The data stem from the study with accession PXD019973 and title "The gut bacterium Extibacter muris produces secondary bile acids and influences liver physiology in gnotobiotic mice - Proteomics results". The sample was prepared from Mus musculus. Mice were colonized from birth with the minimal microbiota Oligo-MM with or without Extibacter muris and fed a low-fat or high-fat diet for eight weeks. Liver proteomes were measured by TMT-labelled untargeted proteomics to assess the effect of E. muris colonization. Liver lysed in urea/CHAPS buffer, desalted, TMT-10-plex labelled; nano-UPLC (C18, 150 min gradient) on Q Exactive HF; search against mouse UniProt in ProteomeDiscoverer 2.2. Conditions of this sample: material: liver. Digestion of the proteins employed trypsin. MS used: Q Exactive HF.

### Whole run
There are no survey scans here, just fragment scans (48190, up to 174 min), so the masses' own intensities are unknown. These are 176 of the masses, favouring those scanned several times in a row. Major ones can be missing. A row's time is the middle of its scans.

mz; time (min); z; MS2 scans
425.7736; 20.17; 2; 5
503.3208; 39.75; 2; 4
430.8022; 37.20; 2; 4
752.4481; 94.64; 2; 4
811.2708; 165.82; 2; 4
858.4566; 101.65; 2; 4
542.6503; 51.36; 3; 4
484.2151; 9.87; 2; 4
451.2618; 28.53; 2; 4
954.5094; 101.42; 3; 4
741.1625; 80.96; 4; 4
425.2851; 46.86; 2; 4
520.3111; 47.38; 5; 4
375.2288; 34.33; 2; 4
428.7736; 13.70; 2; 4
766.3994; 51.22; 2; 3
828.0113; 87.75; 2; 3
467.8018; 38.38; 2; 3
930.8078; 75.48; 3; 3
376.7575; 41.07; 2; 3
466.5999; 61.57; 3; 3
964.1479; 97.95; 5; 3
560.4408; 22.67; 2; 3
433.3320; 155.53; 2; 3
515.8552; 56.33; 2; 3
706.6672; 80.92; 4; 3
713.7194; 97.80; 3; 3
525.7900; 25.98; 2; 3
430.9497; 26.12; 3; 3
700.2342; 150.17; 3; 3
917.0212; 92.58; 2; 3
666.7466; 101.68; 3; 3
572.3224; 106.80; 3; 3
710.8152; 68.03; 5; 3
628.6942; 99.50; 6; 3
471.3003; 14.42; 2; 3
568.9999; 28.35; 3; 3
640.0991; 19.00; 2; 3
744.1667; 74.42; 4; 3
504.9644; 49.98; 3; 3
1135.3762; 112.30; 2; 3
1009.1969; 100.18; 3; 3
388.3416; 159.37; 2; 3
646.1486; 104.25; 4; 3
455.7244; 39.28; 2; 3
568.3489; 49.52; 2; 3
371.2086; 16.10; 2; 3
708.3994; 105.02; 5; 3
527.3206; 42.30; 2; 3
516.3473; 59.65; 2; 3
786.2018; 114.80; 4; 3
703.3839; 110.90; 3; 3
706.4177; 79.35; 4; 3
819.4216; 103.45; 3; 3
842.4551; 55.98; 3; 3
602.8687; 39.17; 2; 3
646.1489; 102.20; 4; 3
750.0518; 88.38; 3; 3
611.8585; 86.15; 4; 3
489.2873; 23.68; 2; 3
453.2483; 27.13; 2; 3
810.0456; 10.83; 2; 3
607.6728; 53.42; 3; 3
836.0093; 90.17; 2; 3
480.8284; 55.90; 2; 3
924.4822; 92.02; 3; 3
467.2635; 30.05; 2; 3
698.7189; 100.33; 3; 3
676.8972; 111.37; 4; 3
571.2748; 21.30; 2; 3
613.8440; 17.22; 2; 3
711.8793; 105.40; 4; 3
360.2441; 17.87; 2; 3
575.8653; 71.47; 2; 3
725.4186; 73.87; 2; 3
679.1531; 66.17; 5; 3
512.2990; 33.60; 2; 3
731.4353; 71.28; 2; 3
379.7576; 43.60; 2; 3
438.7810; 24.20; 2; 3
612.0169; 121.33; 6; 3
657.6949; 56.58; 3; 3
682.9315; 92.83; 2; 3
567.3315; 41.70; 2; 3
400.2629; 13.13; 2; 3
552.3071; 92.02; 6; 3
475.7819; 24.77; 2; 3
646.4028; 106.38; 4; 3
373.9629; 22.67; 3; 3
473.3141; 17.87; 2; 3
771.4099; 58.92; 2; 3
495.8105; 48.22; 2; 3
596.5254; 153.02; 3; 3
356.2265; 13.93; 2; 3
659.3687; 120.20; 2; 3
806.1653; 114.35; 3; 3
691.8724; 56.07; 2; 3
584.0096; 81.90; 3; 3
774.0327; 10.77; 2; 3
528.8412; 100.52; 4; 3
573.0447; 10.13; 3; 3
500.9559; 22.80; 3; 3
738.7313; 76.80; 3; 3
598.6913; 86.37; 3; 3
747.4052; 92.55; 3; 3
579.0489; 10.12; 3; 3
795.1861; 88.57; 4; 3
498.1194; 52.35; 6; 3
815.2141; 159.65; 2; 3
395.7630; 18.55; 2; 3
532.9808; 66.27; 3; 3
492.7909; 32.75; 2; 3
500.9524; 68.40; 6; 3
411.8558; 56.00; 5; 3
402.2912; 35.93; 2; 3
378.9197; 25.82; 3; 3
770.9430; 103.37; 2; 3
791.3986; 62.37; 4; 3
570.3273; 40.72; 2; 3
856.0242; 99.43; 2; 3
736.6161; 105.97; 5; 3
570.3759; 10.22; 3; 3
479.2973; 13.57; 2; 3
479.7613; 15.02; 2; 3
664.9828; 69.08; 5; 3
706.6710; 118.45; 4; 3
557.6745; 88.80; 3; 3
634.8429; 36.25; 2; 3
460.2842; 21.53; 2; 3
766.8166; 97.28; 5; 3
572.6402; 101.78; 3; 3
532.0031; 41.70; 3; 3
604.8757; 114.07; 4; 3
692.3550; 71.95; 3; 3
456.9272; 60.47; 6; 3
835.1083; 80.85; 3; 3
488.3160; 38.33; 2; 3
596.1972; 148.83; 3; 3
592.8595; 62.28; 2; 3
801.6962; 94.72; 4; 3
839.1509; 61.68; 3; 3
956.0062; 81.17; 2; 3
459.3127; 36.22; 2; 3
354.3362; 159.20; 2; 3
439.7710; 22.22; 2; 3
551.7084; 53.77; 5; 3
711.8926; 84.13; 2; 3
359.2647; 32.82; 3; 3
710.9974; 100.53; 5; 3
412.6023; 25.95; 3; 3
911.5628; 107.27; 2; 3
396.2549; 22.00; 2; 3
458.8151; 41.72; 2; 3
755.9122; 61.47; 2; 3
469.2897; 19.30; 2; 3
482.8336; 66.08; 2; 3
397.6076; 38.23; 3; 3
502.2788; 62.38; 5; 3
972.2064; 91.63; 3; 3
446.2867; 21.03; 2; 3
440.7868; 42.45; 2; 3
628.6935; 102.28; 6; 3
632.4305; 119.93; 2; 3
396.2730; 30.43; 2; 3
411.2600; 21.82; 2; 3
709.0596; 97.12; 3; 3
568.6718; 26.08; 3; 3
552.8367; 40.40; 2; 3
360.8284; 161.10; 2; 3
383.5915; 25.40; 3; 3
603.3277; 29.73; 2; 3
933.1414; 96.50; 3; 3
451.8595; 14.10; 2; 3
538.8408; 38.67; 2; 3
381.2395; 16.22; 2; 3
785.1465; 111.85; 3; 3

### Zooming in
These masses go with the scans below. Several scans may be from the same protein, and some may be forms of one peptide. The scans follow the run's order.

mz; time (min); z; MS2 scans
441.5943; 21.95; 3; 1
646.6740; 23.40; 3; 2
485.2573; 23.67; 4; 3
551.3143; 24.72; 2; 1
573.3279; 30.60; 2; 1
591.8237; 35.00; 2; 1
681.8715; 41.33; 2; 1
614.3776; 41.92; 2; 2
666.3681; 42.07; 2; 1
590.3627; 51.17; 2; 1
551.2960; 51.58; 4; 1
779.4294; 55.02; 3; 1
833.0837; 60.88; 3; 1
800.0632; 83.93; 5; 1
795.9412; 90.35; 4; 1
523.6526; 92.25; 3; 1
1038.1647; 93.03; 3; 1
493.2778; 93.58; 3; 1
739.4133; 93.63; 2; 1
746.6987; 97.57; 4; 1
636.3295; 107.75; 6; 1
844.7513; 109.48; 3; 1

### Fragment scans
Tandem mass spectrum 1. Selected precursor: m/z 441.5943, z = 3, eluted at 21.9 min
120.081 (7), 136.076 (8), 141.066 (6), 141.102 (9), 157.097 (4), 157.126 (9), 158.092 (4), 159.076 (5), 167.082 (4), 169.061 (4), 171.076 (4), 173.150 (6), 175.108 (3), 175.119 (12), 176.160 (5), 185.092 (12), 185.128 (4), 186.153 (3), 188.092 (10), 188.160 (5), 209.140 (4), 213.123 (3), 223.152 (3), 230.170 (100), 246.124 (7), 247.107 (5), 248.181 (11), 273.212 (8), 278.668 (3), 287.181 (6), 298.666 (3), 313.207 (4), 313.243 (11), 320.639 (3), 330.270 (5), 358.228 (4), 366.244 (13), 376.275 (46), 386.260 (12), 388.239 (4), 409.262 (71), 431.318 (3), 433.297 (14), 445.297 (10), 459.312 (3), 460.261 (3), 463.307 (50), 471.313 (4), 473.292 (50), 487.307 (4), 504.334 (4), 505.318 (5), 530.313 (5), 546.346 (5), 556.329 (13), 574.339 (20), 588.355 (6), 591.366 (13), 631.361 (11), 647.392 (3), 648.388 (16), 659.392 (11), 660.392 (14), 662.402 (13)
Peptide call: DK[TMT6plex]TTGQSK[TMT6plex] (99%)
Protein: Eukaryotic translation initiation factor 3 subunit G (Eif3g, Q9Z1D1)
Assignments:
cleaved tag: 230.170
b2: 473.292
y2: 463.307
y1: 376.275
b3: 574.339
y4: 648.388
y3: 591.366
b3-H2O: 556.329
y4-NH3: 631.361
a2: 445.297
y3-H2O^2: 287.181
a3: 546.346
b3-H2O^2: 278.668
y2-H2O^2: 223.152

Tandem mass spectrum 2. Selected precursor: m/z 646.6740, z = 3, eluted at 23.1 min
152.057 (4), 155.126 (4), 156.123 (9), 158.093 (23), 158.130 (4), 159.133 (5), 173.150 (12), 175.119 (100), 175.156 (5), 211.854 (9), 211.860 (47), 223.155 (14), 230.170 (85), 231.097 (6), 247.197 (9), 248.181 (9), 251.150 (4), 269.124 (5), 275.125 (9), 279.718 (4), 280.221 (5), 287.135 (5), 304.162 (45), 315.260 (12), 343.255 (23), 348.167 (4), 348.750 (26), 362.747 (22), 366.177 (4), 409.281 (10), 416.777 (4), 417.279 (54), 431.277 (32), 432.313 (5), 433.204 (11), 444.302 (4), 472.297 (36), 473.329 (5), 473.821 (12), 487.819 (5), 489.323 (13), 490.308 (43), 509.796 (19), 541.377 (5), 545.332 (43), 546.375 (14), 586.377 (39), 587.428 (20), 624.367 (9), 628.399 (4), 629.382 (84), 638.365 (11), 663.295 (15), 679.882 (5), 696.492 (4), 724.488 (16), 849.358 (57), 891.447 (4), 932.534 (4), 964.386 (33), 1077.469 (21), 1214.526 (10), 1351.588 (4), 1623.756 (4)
Peptide call: [TMT6plex]-K[TMT6plex]HHLDGETEEER (99%)
Protein: Glutathione S-transferase Mu 1 (Gstm1, P10649)
Assignments:
y1: 175.119
cleaved tag: 230.170
y7: 849.358
y2: 304.162
b5^2: 545.332
y8: 964.386
b3^2: 431.277
y1-NH3: 158.093
b2^2: 362.747
y9: 1077.469
b1: 587.428
b2: 724.488
y5: 663.295
internal-HL-CO: 223.155
b7^2: 638.365
y3: 433.204
y10: 1214.526
internal-HH: 275.125
internal-ET: 231.097
y2-NH3: 287.135
b4^2: 487.819
b8-H2O^2: 679.882
a2: 696.492
y11: 1351.588
internal-HLD: 366.177
internal-HL: 251.150

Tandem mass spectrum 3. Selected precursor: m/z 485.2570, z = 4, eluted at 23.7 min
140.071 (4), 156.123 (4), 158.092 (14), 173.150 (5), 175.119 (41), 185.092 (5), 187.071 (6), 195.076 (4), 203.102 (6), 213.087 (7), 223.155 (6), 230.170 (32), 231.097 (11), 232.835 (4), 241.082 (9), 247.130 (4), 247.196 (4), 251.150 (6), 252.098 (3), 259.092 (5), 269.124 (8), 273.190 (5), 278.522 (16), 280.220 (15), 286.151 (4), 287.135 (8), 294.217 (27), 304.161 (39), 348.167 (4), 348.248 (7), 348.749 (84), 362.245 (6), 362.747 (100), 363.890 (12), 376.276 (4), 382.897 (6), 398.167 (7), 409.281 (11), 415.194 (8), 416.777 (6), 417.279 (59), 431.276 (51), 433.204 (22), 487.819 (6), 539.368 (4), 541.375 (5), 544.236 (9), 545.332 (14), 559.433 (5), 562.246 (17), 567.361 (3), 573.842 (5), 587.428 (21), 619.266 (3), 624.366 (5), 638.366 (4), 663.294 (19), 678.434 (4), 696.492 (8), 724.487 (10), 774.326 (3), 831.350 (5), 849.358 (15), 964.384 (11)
The same neutral mass as scan 2, in a different charge state. Recurring here: scan 2's b5^2, b7^2, y1, y2, y3, y5, y7 and y8.
Peptide call: [TMT6plex]-K[TMT6plex]HHLDGETEEER (99%)
Protein: Glutathione S-transferase Mu 1 (Gstm1, P10649)
Assignments:
b2^2: 362.747
b3^2: 431.276
y1: 175.119
y2: 304.161
cleaved tag: 230.170
b1^2: 294.217
y3: 433.204
b1: 587.428
y5: 663.294
y4: 562.246
y7: 849.358
b5^2: 545.332
y1-NH3: 158.092
b5^3: 363.890
internal-ET: 231.097
y8: 964.384
b2: 724.487
y4-H2O: 544.236
internal-EE-H2O: 241.082
y2-NH3: 287.135
a2: 696.492
y3-H2O: 415.194
internal-ET-H2O: 213.087
internal-HL-CO: 223.155
internal-GE: 187.071
b4^2: 487.819
internal-ET-CO: 203.102
internal-HL: 251.150
b6^3: 382.897
a1: 559.433
b6^2: 573.842
internal-EE: 259.092
y7-H2O: 831.350
y2-H2O: 286.151
b7^2: 638.366
y6-H2O: 774.326

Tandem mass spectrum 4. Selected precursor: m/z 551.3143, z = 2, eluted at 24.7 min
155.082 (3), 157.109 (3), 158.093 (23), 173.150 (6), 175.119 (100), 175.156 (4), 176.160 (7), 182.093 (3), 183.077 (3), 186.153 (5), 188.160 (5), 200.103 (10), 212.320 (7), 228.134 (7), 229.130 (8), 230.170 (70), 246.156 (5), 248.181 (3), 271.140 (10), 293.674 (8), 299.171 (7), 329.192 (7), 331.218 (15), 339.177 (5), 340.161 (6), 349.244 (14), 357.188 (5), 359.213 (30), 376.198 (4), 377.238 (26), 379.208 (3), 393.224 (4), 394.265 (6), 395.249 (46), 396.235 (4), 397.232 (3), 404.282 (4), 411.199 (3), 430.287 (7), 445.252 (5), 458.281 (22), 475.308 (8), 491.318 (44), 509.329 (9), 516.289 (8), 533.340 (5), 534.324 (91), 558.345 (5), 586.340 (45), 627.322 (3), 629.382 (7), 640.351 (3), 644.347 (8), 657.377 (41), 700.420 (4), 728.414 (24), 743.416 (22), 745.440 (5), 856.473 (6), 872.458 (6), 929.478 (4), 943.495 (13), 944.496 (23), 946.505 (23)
Peptide call: [TMT6plex]-EVQAAQAR (99%)
Protein: Apolipoprotein E (Apoe, P08226)
Assignments:
y1: 175.119
cleaved tag: 230.170
b3: 586.340
b4: 657.377
b1: 359.213
b5: 728.414
y1-NH3: 158.093
y7: 743.416
b2: 458.281
a1: 331.218
internal-QAA: 271.140
internal-QA: 200.103
y2-NH3: 229.130
y6: 644.347
y5: 516.289
a4: 629.382
a2: 430.287
internal-VQA: 299.171
internal-VQ: 228.134
b6: 856.473
a3: 558.345
y2: 246.156
y4: 445.252
y3-NH3: 357.188
a5: 700.420
b4-NH3: 640.351
y1-H2O: 157.109
y6-NH3: 627.322

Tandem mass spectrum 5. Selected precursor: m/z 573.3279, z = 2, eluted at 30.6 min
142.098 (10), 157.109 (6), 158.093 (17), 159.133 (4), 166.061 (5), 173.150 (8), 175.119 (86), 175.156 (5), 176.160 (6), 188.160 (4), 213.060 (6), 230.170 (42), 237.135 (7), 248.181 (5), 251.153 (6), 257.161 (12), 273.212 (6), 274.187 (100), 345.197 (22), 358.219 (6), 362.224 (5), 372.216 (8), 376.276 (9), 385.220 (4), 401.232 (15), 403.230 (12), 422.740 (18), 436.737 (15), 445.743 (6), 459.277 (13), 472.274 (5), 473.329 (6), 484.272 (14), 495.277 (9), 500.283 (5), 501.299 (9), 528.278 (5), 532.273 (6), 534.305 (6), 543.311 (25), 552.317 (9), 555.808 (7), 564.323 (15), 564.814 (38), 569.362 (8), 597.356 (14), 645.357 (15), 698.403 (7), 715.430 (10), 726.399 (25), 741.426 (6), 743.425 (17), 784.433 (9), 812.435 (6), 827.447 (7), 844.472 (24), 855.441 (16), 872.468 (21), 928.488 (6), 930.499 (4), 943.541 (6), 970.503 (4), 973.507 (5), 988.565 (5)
Peptide call: [TMT6plex]-DRLEEVR (99%)
Protein: Apolipoprotein E (Apoe, P08226)
Assignments:
y2: 274.187
y1: 175.119
cleaved tag: 230.170
precursor-NH3^2: 564.814
b4-NH3: 726.399
a5: 844.472
b1: 345.197
b5: 872.468
y1-NH3: 158.093
b4: 743.425
b5-NH3: 855.441
precursor-H2O^2: 564.323
y5: 645.357
b5^2: 436.737
y6^2: 401.232
b3-NH3: 597.356
b2-NH3: 484.272
y3: 403.230
y2-NH3: 257.161
a4: 715.430
y6-NH3: 784.433
b2: 501.299
b4^2: 372.216
y1-H2O: 157.109
y4: 532.273
internal-RLEE: 528.278
y3-H2O: 385.220

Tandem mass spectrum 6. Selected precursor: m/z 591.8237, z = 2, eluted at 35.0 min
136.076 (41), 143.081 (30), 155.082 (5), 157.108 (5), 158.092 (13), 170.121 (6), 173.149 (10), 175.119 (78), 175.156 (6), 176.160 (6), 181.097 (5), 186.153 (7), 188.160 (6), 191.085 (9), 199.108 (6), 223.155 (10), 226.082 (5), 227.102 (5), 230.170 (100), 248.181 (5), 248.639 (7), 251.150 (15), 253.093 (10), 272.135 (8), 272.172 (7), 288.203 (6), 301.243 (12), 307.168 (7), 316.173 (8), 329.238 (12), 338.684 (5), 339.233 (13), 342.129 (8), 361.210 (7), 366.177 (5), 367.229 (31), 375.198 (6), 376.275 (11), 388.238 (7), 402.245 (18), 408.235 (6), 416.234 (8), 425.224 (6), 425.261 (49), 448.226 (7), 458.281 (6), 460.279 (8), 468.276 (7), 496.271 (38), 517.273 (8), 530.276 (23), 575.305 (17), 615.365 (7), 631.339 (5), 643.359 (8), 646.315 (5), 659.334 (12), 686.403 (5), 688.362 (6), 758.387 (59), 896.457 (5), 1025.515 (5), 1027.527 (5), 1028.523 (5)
Peptide call: [TMT6plex]-GENLDHLR (99%)
Protein: Vesicle-associated membrane protein 8 (Vamp8, O70404)
Assignments:
cleaved tag: 230.170
y1: 175.119
b5: 758.387
y3: 425.261
b3: 530.276
y1-NH3: 158.092
b4: 643.359
b2: 416.234
a2: 388.238
b6^2: 448.226
a4: 615.365
y3-NH3: 408.235
y2: 288.203
y7: 896.457
y1-H2O: 157.108
internal-LDH: 366.177
Looks chimeric with: [TMT6plex]-HEYQANGPEDLNR (3+), giving y3 402.245, b2 496.271, y4 517.273, y5 646.315, b3 659.334

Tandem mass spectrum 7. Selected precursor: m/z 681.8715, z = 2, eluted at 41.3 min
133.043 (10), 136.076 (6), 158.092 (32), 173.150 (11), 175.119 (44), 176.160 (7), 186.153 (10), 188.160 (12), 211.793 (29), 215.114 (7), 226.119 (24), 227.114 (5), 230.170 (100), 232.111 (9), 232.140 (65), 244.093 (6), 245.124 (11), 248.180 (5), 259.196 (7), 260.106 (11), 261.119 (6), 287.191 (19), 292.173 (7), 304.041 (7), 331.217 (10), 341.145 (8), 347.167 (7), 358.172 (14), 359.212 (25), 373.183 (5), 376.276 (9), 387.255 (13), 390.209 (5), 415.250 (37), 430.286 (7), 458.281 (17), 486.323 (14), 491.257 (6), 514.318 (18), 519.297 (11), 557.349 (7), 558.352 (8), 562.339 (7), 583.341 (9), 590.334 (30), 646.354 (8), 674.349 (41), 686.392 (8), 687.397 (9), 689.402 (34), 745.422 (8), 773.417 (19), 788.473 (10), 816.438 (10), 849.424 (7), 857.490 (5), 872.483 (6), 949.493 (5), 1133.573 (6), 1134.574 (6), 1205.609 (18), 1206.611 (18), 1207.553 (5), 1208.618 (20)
Peptide call: [TMT6plex]-GQVC[Carbamidomethyl]VVTGASR (99%)
Protein: Dehydrogenase/reductase SDR family member 1 (Dhrs1, Q99L04)
Assignments:
cleaved tag: 230.170
y1: 175.119
b4: 674.349
b2: 415.250
y1-NH3: 158.092
b5: 773.417
b1: 287.191
b3: 514.318
a3: 486.323
a2: 387.255
y2-NH3: 245.124
C(cam) immonium: 133.043
a5: 745.422
a4: 646.354
y8: 849.424
a1: 259.196
b6: 872.483
y5: 491.257
y4: 390.209
y4-NH3: 373.183

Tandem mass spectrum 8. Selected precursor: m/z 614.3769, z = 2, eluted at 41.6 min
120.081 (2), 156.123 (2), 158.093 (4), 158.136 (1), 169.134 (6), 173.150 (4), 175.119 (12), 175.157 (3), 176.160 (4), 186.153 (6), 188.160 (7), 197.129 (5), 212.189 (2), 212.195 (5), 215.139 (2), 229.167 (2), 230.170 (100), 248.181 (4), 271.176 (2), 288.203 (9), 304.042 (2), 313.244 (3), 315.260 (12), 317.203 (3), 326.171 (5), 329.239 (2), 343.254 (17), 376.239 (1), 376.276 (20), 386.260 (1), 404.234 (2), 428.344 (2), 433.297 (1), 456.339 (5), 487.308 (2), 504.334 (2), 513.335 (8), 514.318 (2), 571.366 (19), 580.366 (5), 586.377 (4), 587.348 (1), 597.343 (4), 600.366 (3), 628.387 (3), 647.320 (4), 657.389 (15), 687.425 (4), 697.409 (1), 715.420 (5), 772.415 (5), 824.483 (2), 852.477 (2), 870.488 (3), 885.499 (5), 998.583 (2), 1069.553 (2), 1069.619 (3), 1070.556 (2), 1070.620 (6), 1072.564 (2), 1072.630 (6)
Peptide call: [TMT6plex]-LIDGSHK[TMT6plex] (99%)
Protein: Glutathione S-transferase Mu 1 (Gstm1, P10649) (or a close relative)
Assignments:
cleaved tag: 230.170
y1: 376.276
b3: 571.366
b1: 343.254
y4: 657.389
a1: 315.260
y2: 513.335
y6: 885.499
y5: 772.415
b5: 715.420
b2: 456.339
a5: 687.425
b4: 628.387
y3: 600.366
a2: 428.344
a6: 824.483
b6: 852.477
b5-H2O: 697.409

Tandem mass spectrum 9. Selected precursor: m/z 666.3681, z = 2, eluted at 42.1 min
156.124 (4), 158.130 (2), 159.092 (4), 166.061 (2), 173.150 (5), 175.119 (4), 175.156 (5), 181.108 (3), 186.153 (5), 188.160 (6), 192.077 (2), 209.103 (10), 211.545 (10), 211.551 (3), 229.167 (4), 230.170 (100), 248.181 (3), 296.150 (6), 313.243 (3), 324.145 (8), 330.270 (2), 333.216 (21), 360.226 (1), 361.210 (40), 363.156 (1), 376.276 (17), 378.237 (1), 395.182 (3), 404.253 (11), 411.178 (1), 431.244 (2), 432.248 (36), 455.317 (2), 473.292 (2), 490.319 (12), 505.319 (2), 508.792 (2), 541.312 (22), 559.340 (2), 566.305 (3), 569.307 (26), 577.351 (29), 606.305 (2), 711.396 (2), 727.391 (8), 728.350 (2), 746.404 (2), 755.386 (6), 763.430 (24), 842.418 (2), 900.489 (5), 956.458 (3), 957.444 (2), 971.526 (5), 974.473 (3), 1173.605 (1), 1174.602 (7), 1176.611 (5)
Peptide call: [TMT6plex]-MAHWSNK[TMT6plex] (99%)
Protein: Glutathione S-transferase Mu 1 (Gstm1, P10649)
Assignments:
cleaved tag: 230.170
b1: 361.210
b2: 432.248
y3: 577.351
b3: 569.307
y4: 763.430
a3: 541.312
a1: 333.216
y1: 376.276
y2: 490.319
a2: 404.253
internal-AH: 209.103
internal-HW: 324.145
a4: 727.391
b4: 755.386
internal-HW-CO: 296.150
y5: 900.489
y6: 971.526
W immonium: 159.092
internal-AHW: 395.182
b6: 956.458
internal-AH-CO: 181.108
b5: 842.418
y4-NH3: 746.404
y2-NH3: 473.292
y3-H2O: 559.340
internal-HWS: 411.178

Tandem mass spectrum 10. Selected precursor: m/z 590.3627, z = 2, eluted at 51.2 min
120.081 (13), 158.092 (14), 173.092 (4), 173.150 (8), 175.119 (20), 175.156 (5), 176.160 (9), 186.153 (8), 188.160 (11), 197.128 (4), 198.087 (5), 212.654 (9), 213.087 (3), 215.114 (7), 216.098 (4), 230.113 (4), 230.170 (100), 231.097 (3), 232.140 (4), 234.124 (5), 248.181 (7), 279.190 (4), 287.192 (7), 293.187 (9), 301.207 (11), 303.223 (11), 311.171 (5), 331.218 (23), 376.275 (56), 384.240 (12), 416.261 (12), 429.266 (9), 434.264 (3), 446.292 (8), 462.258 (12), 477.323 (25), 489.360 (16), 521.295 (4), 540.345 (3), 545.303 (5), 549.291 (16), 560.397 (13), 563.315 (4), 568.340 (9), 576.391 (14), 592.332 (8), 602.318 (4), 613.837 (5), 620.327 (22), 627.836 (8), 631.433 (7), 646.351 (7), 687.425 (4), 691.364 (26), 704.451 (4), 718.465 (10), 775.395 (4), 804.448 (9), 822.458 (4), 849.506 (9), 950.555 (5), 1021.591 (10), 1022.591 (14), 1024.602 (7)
Peptide call: [TMT6plex]-TMSAALK[TMT6plex] (99%)
Protein: Lipoamide acyltransferase component of branched-chain alpha-keto acid dehydrogenase complex, mitochondrial (Dbt, P53395)
Assignments:
cleaved tag: 230.170
y1: 376.275
b5: 691.364
b1: 331.218
b4: 620.327
b3: 549.291
y2: 489.360
y3: 560.397
b2: 462.258
a1: 303.223
y5: 718.465
y6: 849.506
b6: 804.448
a4: 592.332
y4: 631.433
b4-H2O: 602.318
a3: 521.295
internal-SAA: 230.113
a2: 434.264

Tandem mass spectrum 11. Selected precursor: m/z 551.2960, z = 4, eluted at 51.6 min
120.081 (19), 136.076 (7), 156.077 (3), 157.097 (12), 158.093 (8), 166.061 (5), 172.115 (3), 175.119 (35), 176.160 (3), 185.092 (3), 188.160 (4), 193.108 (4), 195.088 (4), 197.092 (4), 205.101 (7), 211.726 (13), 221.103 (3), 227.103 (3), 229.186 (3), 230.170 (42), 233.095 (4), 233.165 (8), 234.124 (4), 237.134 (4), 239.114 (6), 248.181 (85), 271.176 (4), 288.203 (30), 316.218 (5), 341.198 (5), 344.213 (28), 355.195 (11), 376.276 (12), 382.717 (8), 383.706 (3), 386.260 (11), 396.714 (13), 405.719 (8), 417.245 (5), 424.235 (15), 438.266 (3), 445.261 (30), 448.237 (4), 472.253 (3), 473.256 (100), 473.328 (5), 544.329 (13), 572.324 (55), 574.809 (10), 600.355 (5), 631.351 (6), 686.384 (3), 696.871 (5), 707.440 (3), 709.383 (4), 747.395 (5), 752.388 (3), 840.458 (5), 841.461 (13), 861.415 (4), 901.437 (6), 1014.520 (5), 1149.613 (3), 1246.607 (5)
Peptide call: [TMT6plex]-NEVHTMLGQSTEEIRAR via the M+2 peak (30%) / none of these (70%)
Protein: Apolipoprotein E (Apoe, P08226), if the peptide is right
Assignments:
b2: 473.256
b3: 572.324
cleaved tag: 230.170
y1: 175.119
a2: 445.261
b1: 344.213
b5-H2O^2: 396.714
a3: 544.329
b4^2: 355.195
b5^2: 405.719
y1-NH3: 158.093
internal-TM-CO: 205.101
internal-HT: 239.114
a1: 316.218
internal-TM: 233.095
internal-VH: 237.134
b4: 709.383
internal-HT-H2O: 221.103
y8-H2O^2: 472.253

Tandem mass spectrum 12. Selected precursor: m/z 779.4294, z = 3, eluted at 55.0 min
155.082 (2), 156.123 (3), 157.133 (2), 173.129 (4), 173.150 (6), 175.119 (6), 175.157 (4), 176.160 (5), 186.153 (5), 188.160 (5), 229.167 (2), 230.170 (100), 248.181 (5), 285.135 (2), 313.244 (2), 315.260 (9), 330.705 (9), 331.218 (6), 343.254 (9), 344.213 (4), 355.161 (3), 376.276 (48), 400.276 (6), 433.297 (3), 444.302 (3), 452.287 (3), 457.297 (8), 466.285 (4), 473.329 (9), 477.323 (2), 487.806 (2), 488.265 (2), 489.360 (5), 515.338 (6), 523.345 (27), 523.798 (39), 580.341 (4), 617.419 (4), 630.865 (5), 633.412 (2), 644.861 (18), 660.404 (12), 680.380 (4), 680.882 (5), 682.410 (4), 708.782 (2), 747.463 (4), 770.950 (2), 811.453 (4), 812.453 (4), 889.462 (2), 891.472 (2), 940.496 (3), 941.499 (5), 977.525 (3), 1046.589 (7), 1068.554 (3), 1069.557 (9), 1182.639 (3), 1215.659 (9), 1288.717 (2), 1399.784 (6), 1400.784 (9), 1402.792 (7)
Peptide call: [TMT6plex]-NK[TMT6plex]TEDLEATSEHFK[TMT6plex] (99%)
Protein: Vesicle-associated membrane protein 8 (Vamp8, O70404)
Assignments:
cleaved tag: 230.170
y1: 376.276
b5^2: 523.798
y2: 523.345
b7^2: 644.861
y3: 660.404
y3^2: 330.705
b5: 1046.589
b8^2+i: 680.882
b6^2: 580.341
b1: 344.213
b8^2: 680.380
b4^2: 466.285
y6: 977.525
b7: 1288.717

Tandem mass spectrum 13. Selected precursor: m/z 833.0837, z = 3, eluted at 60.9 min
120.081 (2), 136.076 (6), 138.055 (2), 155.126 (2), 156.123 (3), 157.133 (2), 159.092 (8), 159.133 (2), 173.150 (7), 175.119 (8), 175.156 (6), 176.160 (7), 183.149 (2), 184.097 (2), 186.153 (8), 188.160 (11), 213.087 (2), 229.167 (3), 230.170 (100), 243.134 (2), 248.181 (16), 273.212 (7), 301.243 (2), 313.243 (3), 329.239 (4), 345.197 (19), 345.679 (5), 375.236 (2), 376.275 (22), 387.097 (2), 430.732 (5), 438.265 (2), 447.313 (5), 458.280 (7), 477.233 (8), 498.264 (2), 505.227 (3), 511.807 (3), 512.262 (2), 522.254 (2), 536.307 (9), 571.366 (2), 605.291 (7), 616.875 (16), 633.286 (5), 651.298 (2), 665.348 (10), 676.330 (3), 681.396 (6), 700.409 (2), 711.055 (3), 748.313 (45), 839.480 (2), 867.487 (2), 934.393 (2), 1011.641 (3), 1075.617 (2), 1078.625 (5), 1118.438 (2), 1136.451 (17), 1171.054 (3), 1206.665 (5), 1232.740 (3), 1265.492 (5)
Peptide call: [TMT6plex]-DC[Carbamidomethyl]QDWSDEPIK[TMT6plex]EC[Carbamidomethyl]K[TMT6plex] (99%)
Protein: Low-density lipoprotein receptor (Ldlr, P35951)
Assignments:
cleaved tag: 230.170
b4: 748.313
y1: 376.275
b1: 345.197
b7: 1136.451
y6^2: 616.875
y3: 665.348
y2: 536.307
a2: 477.233
W immonium: 159.092
a3: 605.291
y7^2: 681.396
b8: 1265.492
b3: 633.286
y4^2: 511.807
y6: 1232.740
b2: 505.227
b5: 934.393
b7-H2O: 1118.438

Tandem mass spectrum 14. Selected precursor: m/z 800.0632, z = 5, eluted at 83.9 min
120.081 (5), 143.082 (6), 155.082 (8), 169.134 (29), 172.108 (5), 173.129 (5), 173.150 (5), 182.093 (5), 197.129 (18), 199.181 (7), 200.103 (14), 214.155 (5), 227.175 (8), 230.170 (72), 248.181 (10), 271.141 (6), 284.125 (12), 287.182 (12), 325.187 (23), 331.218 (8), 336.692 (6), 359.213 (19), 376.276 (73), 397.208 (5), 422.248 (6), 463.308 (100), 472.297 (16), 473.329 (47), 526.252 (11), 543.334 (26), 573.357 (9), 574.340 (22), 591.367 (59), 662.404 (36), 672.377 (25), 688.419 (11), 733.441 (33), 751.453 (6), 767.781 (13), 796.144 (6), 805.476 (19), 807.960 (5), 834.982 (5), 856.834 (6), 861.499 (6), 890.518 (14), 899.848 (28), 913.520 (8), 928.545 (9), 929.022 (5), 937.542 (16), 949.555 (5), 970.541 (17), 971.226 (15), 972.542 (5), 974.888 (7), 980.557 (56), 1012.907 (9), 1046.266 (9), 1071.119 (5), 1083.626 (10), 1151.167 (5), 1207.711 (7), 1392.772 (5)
Peptide call: [TMT6plex]-ELAEQLGLSTGEK[TMT6plex]EK[TMT6plex]LPGELEPVQAAQSK[TMT6plex] (99%)
Protein: Eukaryotic translation initiation factor 3 subunit G (Eif3g, Q9Z1D1)
Assignments:
y2: 463.308
y1: 376.276
cleaved tag: 230.170
y3: 591.367
b21^3: 980.557
y4: 662.404
y5: 733.441
internal-PV-CO: 169.134
b19^3: 899.848
b3: 543.334
b4: 672.377
internal-PVQ: 325.187
y3-NH3: 574.340
b1: 359.213
b16^3: 805.476
internal-PV: 197.129
b7: 970.541
b20^3: 937.542
b2: 472.297
internal-QA: 200.103
b15^3: 767.781
internal-PGE: 284.125
y3-H2O^2: 287.182
internal-PGELE: 526.252
b8: 1083.626
b22^3: 1012.907
y3-H2O: 573.357
b6: 913.520
internal-PG: 155.082
a1: 331.218
b16^2: 1207.711
y6-H2O^2: 422.248
y6: 861.499
internal-QAA: 271.141
internal-AA: 143.082
b18^3: 856.834
internal-LPGE: 397.208
b15^2: 1151.167
b14^2: 972.542
internal-QA-CO: 172.108

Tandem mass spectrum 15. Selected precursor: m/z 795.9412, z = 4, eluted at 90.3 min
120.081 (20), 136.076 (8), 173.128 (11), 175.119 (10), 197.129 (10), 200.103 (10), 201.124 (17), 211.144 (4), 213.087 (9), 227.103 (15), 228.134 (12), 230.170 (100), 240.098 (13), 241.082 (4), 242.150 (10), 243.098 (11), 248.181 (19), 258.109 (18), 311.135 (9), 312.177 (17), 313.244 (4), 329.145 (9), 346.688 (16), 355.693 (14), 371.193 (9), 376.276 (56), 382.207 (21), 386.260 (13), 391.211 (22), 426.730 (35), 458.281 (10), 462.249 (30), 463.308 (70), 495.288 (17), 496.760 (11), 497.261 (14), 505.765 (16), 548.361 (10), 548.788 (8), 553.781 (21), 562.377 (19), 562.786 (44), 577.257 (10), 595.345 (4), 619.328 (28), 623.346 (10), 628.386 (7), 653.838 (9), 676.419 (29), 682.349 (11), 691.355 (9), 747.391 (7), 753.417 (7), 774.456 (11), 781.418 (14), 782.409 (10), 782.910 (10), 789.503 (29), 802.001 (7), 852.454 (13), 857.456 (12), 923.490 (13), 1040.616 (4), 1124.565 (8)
Peptide call: [TMT6plex]-AGHQSAAASNLSGLSLQEAQQILNVSK[TMT6plex] (99%)
Protein: Mitochondrial import inner membrane translocase subunit TIM16 (Pam16, Q9CQV1)
Assignments:
cleaved tag: 230.170
y2: 463.308
y1: 376.276
b10^2: 562.786
b7^2: 426.730
b8^2: 462.249
y4: 676.419
y5: 789.503
b11^2: 619.328
b6^2: 391.211
b10-H2O^2: 553.781
b6-H2O^2: 382.207
y3: 562.377
internal-QE: 258.109
b3: 495.288
b4^2: 312.177
internal-LS: 201.124
b5-H2O^2: 346.688
b9^2: 505.765
b5^2: 355.693
b9-H2O^2+i: 497.261
b6: 781.418
b7: 852.454
b8: 923.490
internal-QE-H2O: 240.098
internal-NL: 228.134
b9-H2O^2: 496.760
internal-LS-CO: 173.128
b13-H2O^2: 682.349
internal-LQ: 242.150
internal-AQ: 200.103
b15-H2O^2+i: 782.910
b4: 623.346
b15-H2O^2: 782.409
internal-QEA: 329.145
b12-H2O^2: 653.838
internal-LQE: 371.193
internal-QEA-H2O: 311.135
b13^2: 691.355
b10: 1124.565
a6: 753.417

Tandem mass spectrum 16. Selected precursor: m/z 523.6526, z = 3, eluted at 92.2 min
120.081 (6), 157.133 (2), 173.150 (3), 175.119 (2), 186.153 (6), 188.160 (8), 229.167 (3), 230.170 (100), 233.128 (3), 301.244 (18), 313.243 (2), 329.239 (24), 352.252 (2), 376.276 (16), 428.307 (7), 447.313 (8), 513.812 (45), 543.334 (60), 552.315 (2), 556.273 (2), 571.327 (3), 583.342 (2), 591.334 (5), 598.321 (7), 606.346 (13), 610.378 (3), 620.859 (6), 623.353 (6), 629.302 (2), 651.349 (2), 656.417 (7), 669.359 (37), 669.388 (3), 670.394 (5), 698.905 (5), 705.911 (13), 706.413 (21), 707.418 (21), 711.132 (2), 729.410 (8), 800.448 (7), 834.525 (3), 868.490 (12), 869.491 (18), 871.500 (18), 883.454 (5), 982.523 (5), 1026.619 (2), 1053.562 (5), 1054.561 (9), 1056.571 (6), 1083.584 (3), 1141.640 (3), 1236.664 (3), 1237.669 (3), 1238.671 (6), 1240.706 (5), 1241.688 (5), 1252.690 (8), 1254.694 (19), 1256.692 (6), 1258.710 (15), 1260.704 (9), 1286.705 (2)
Peptide call: no reliable match

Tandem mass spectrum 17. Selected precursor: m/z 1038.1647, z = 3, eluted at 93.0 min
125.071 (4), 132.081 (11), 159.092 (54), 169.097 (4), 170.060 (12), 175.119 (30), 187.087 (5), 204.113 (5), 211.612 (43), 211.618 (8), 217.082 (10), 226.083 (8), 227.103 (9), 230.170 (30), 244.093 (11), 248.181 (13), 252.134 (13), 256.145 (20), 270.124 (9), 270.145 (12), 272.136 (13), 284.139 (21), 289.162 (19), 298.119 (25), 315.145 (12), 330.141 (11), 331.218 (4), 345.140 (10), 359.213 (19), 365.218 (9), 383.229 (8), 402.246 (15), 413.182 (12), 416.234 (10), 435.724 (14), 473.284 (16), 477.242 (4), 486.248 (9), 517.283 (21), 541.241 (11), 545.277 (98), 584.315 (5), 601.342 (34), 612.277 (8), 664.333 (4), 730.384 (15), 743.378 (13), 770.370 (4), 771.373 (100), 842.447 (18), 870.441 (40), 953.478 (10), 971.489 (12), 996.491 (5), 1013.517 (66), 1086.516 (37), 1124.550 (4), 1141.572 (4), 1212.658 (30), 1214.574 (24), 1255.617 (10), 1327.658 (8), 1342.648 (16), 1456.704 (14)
Peptide call: [TMT6plex]-EGEPEVTDQLEWQSNQPWEQALNR (99%)
Protein: Apolipoprotein E (Apoe, P08226)
Assignments:
b5: 771.373
b3: 545.277
y8: 1013.517
W immonium: 159.092
b6: 870.441
b8: 1086.516
y5: 601.342
cleaved tag: 230.170
y1: 175.119
b9: 1214.574
a3: 517.283
internal-PW: 284.139
internal-PW-CO: 256.145
y2: 289.162
b1: 359.213
a6: 842.447
y4: 473.284
y11: 1342.648
y3: 402.246
y6: 730.384
b11: 1456.704
y2-NH3: 272.136
a5: 743.378
internal-WQ: 315.145
internal-PWE: 413.182
b7: 971.489
internal-QPWE: 541.241
internal-QSN: 330.141
internal-DQ: 244.093
b2: 416.234
y10: 1255.617
internal-TD: 217.082
internal-TDQ: 345.140
b7-H2O: 953.478
internal-EP: 227.103
internal-PWEQA: 612.277
b10: 1327.658
y8-NH3: 996.491
y5-NH3: 584.315
a1: 331.218
y9: 1141.572
y9-NH3: 1124.550

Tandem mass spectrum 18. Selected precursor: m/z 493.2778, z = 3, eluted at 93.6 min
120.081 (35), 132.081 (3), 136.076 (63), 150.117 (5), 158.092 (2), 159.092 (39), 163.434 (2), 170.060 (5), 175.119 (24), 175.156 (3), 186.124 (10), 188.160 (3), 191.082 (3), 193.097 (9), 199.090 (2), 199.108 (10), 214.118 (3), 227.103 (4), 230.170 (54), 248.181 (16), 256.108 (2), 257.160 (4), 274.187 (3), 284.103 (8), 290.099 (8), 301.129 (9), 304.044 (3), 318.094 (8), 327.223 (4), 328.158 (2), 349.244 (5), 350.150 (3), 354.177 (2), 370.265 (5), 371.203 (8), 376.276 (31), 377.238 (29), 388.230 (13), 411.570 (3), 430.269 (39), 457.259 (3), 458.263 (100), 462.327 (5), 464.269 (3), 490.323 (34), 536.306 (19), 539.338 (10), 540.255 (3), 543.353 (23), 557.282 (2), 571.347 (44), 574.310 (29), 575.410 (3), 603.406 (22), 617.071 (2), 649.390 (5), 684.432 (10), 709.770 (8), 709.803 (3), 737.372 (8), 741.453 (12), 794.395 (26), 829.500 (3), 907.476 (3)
Peptide call: [TMT6plex]-PMILGYWNVR (99%)
Protein: Glutathione S-transferase Mu 1 (Gstm1, P10649)
Assignments:
b2: 458.263
Y immonium: 136.076
cleaved tag: 230.170
b3: 571.347
a2: 430.269
W immonium: 159.092
y4: 574.310
y6: 794.395
y1: 175.119
a3: 543.353
y3: 388.230
b5: 741.453
b4: 684.432
internal-NV-CO: 186.124
internal-WN: 301.129
y3-NH3: 371.203
y5: 737.372
y2-NH3: 257.160
b1: 327.223
y2: 274.187
internal-NV: 214.118
internal-YW: 350.150
y7: 907.476
y4-NH3: 557.282
y1-NH3: 158.092

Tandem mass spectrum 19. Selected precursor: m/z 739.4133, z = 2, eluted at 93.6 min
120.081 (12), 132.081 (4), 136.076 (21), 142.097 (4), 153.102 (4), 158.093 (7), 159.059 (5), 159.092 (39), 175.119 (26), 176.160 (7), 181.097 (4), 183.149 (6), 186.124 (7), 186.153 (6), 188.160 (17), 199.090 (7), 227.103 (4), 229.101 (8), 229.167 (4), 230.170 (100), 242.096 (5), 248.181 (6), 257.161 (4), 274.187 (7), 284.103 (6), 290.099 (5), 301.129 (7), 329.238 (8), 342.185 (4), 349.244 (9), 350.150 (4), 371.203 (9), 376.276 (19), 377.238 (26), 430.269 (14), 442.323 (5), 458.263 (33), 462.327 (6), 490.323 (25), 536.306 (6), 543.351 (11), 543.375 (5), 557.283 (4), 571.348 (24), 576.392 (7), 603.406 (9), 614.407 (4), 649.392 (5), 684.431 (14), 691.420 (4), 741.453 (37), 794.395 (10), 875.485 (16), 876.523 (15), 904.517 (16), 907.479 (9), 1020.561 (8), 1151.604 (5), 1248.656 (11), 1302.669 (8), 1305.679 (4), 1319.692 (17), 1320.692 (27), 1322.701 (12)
Same neutral mass as scan 18, at another charge and at about the same time. Shared peaks include that scan's b2, b3, b4, b5, y1, y2, y6 and y7.
Peptide call: [TMT6plex]-PMILGYWNVR (99%)
Protein: Glutathione S-transferase Mu 1 (Gstm1, P10649)
Assignments:
cleaved tag: 230.170
W immonium: 159.092
b5: 741.453
b2: 458.263
y1: 175.119
b3: 571.348
Y immonium: 136.076
b6: 904.517
a6: 876.523
a2: 430.269
b4: 684.431
a3: 543.351
y6: 794.395
y7: 907.479
y3-NH3: 371.203
y8: 1020.561
y1-NH3: 158.093
y2: 274.187
y9: 1151.604
y2-NH3: 257.161
y4-NH3: 557.283

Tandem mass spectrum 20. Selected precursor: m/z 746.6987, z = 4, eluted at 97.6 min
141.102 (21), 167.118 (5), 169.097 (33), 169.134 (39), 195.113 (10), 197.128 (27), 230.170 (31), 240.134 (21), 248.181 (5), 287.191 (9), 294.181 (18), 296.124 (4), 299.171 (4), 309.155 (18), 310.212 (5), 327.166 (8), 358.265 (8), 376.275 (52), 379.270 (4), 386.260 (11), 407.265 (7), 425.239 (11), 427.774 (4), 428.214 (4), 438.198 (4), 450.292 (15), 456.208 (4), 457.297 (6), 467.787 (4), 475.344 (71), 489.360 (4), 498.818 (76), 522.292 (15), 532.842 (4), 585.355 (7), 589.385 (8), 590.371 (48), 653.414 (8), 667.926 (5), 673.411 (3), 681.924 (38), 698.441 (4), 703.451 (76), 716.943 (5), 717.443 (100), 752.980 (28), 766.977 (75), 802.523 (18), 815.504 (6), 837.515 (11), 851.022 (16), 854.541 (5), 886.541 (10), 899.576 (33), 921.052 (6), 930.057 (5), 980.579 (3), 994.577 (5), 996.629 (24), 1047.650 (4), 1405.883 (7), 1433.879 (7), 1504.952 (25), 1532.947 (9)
Peptide call: [TMT6plex]-GVAGALRPLLQGAVPAASEPPVLDVK[TMT6plex] (99%)
Protein: Cytochrome b-c1 complex subunit Rieske, mitochondrial (Uqcrfs1, Q9CR68)
Assignments:
b13^2: 717.443
y7^2: 498.818
y4: 703.451
b14^2: 766.977
y2: 475.344
y1: 376.275
y3: 590.371
internal-VP-CO: 169.134
b12^2: 681.924
internal-PA: 169.097
y6: 899.576
cleaved tag: 230.170
internal-VP: 197.128
a14: 1504.952
y7: 996.629
internal-PAA: 240.134
internal-PA-CO: 141.102
internal-PPV: 294.181
y5: 802.523
b16^2: 851.022
y6^2: 450.292
internal-PPVLD: 522.292
internal-PVLD: 425.239
b2: 386.260
b7-NH3: 837.515
internal-PP: 195.113
b17^2: 886.541
b14: 1532.947
b1: 287.191
internal-PAAS: 327.166
b10^2: 589.385
a2: 358.265
b11^2: 653.414
b5: 585.355
b13: 1433.879
a13: 1405.883
internal-PPVL: 407.265
b18-H2O^2: 921.052
b3: 457.297
b15^2: 815.504
internal-PVL: 310.212
b18^2: 930.057
b7: 854.541
b19^2: 994.577
internal-PP-CO: 167.118
b8-NH3^2: 467.787
b9-NH3: 1047.650
b9^2: 532.842
b6: 698.441
b7^2: 427.774
internal-LQG: 299.171
internal-PAASE: 456.208
b12-NH3^2: 673.411

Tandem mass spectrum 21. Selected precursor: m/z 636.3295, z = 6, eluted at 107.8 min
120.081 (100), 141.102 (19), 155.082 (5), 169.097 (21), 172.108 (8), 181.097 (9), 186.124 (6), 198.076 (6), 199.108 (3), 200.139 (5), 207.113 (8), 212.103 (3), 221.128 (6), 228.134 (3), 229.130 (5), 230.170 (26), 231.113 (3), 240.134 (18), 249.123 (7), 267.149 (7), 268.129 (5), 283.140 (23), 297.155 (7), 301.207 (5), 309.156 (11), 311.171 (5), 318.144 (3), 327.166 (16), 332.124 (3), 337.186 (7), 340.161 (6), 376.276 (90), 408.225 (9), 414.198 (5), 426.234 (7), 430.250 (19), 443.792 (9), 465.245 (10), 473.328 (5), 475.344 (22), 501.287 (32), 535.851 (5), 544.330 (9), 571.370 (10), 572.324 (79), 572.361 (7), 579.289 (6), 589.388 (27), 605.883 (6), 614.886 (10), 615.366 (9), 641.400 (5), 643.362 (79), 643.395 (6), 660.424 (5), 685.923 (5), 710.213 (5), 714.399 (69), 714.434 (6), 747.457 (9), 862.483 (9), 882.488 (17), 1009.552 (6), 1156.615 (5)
Peptide call: [TMT6plex]-AEAAAAPAPAAGPGQMSFTFASPTQVFFDSANVK[TMT6plex] (90%)
Protein: ATP synthase F(1) complex subunit delta, mitochondrial (Atp5f1d, Q9D3D9)
Assignments:
F immonium: 120.081
y1: 376.276
b5: 643.362
b4: 572.324
b6: 714.399
b3: 501.287
y3: 589.388
cleaved tag: 230.170
internal-PGQ: 283.140
y2: 475.344
internal-AP: 169.097
b2: 430.250
internal-AP-CO: 141.102
internal-AAP: 240.134
b8: 882.488
internal-PTQ: 327.166
internal-PTQ-H2O: 309.156
internal-PAPAAG: 465.245
internal-PAPAA: 408.225
y5: 747.457
y6: 862.483
a4: 544.330
internal-PT-H2O: 181.097
a5: 615.366
internal-PAAG: 297.155
internal-PTQV: 426.234
y3-NH3: 572.361
internal-FT: 249.123
internal-APAP: 337.186
internal-GPGQ: 340.161
internal-FT-CO: 221.128
y7: 1009.552
y4-NH3: 643.395
b1: 301.207
internal-GP: 155.082
internal-QV-CO: 200.139
y4: 660.424
internal-AAAP: 311.171
y8: 1156.615
internal-SPTQ: 414.198
internal-FT-H2O: 231.113
internal-PT: 199.108
internal-GPG: 212.103
internal-QV: 228.134

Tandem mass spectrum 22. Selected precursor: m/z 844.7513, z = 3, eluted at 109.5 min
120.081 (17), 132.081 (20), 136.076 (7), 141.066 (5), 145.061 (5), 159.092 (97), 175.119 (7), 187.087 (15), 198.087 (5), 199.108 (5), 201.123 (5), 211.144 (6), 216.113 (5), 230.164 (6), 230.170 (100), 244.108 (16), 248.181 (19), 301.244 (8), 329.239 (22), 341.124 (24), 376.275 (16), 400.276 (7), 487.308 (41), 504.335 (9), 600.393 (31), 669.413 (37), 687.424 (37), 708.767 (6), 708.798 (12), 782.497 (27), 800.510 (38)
Peptide call: none found

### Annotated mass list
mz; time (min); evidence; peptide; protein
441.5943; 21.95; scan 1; DK[TMT6plex]TTGQSK[TMT6plex]; Eif3g
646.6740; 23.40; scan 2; [TMT6plex]-K[TMT6plex]HHLDGETEEER; Gstm1
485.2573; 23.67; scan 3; [TMT6plex]-K[TMT6plex]HHLDGETEEER; Gstm1
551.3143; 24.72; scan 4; [TMT6plex]-EVQAAQAR; Apoe
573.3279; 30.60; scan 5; [TMT6plex]-DRLEEVR; Apoe
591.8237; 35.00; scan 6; [TMT6plex]-GENLDHLR; Vamp8
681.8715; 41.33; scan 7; [TMT6plex]-GQVC[Carbamidomethyl]VVTGASR; Dhrs1
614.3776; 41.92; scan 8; [TMT6plex]-LIDGSHK[TMT6plex]; Gstm1 (or a close relative)
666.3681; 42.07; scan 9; [TMT6plex]-MAHWSNK[TMT6plex]; Gstm1
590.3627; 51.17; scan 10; [TMT6plex]-TMSAALK[TMT6plex]; Dbt
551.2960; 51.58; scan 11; [TMT6plex]-NEVHTMLGQSTEEIRAR via the M+2 peak (only a guess); Apoe, if the peptide is right
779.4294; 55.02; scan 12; [TMT6plex]-NK[TMT6plex]TEDLEATSEHFK[TMT6plex]; Vamp8
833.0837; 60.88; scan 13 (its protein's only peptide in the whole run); [TMT6plex]-DC[Carbamidomethyl]QDWSDEPIK[TMT6plex]EC[Carbamidomethyl]K[TMT6plex]; Ldlr (rests on one peptide)
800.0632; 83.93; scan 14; [TMT6plex]-ELAEQLGLSTGEK[TMT6plex]EK[TMT6plex]LPGELEPVQAAQSK[TMT6plex]; Eif3g
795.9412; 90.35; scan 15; [TMT6plex]-AGHQSAAASNLSGLSLQEAQQILNVSK[TMT6plex]; Pam16
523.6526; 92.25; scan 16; not assigned; -
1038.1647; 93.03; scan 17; [TMT6plex]-EGEPEVTDQLEWQSNQPWEQALNR; Apoe
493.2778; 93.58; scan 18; [TMT6plex]-PMILGYWNVR; Gstm1
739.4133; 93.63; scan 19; [TMT6plex]-PMILGYWNVR; Gstm1
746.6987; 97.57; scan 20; [TMT6plex]-GVAGALRPLLQGAVPAASEPPVLDVK[TMT6plex]; Uqcrfs1
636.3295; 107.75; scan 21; [TMT6plex]-AEAAAAPAPAAGPGQMSFTFASPTQVFFDSANVK[TMT6plex]; Atp5f1d
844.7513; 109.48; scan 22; not assigned; -

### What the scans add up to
- Scans 1 and 14: 2 peptides of Eukaryotic translation initiation factor 3 subunit G (Eif3g, Q9Z1D1). These scans cover residues 181-209 and 273-280 of its 320 residues.
- Scans 2, 3, 8, 9, 18 and 19: 4 peptides of Glutathione S-transferase Mu 1 (Gstm1, P10649). These scans cover residues 2-11, 63-69, 83-94 and 212-218 of its 218 residues. 1 of the peptides could also come from a close relative.
- Scans 4, 5 and 17: 3 peptides of Apolipoprotein E (Apoe, P08226). These scans cover residues 19-42, 106-113 and 237-243 of its 311 residues. Scan 11 may belong here too.
- Scans 6 and 12: 2 peptides of Vesicle-associated membrane protein 8 (Vamp8, O70404). These scans cover residues 38-59 of its 101 residues.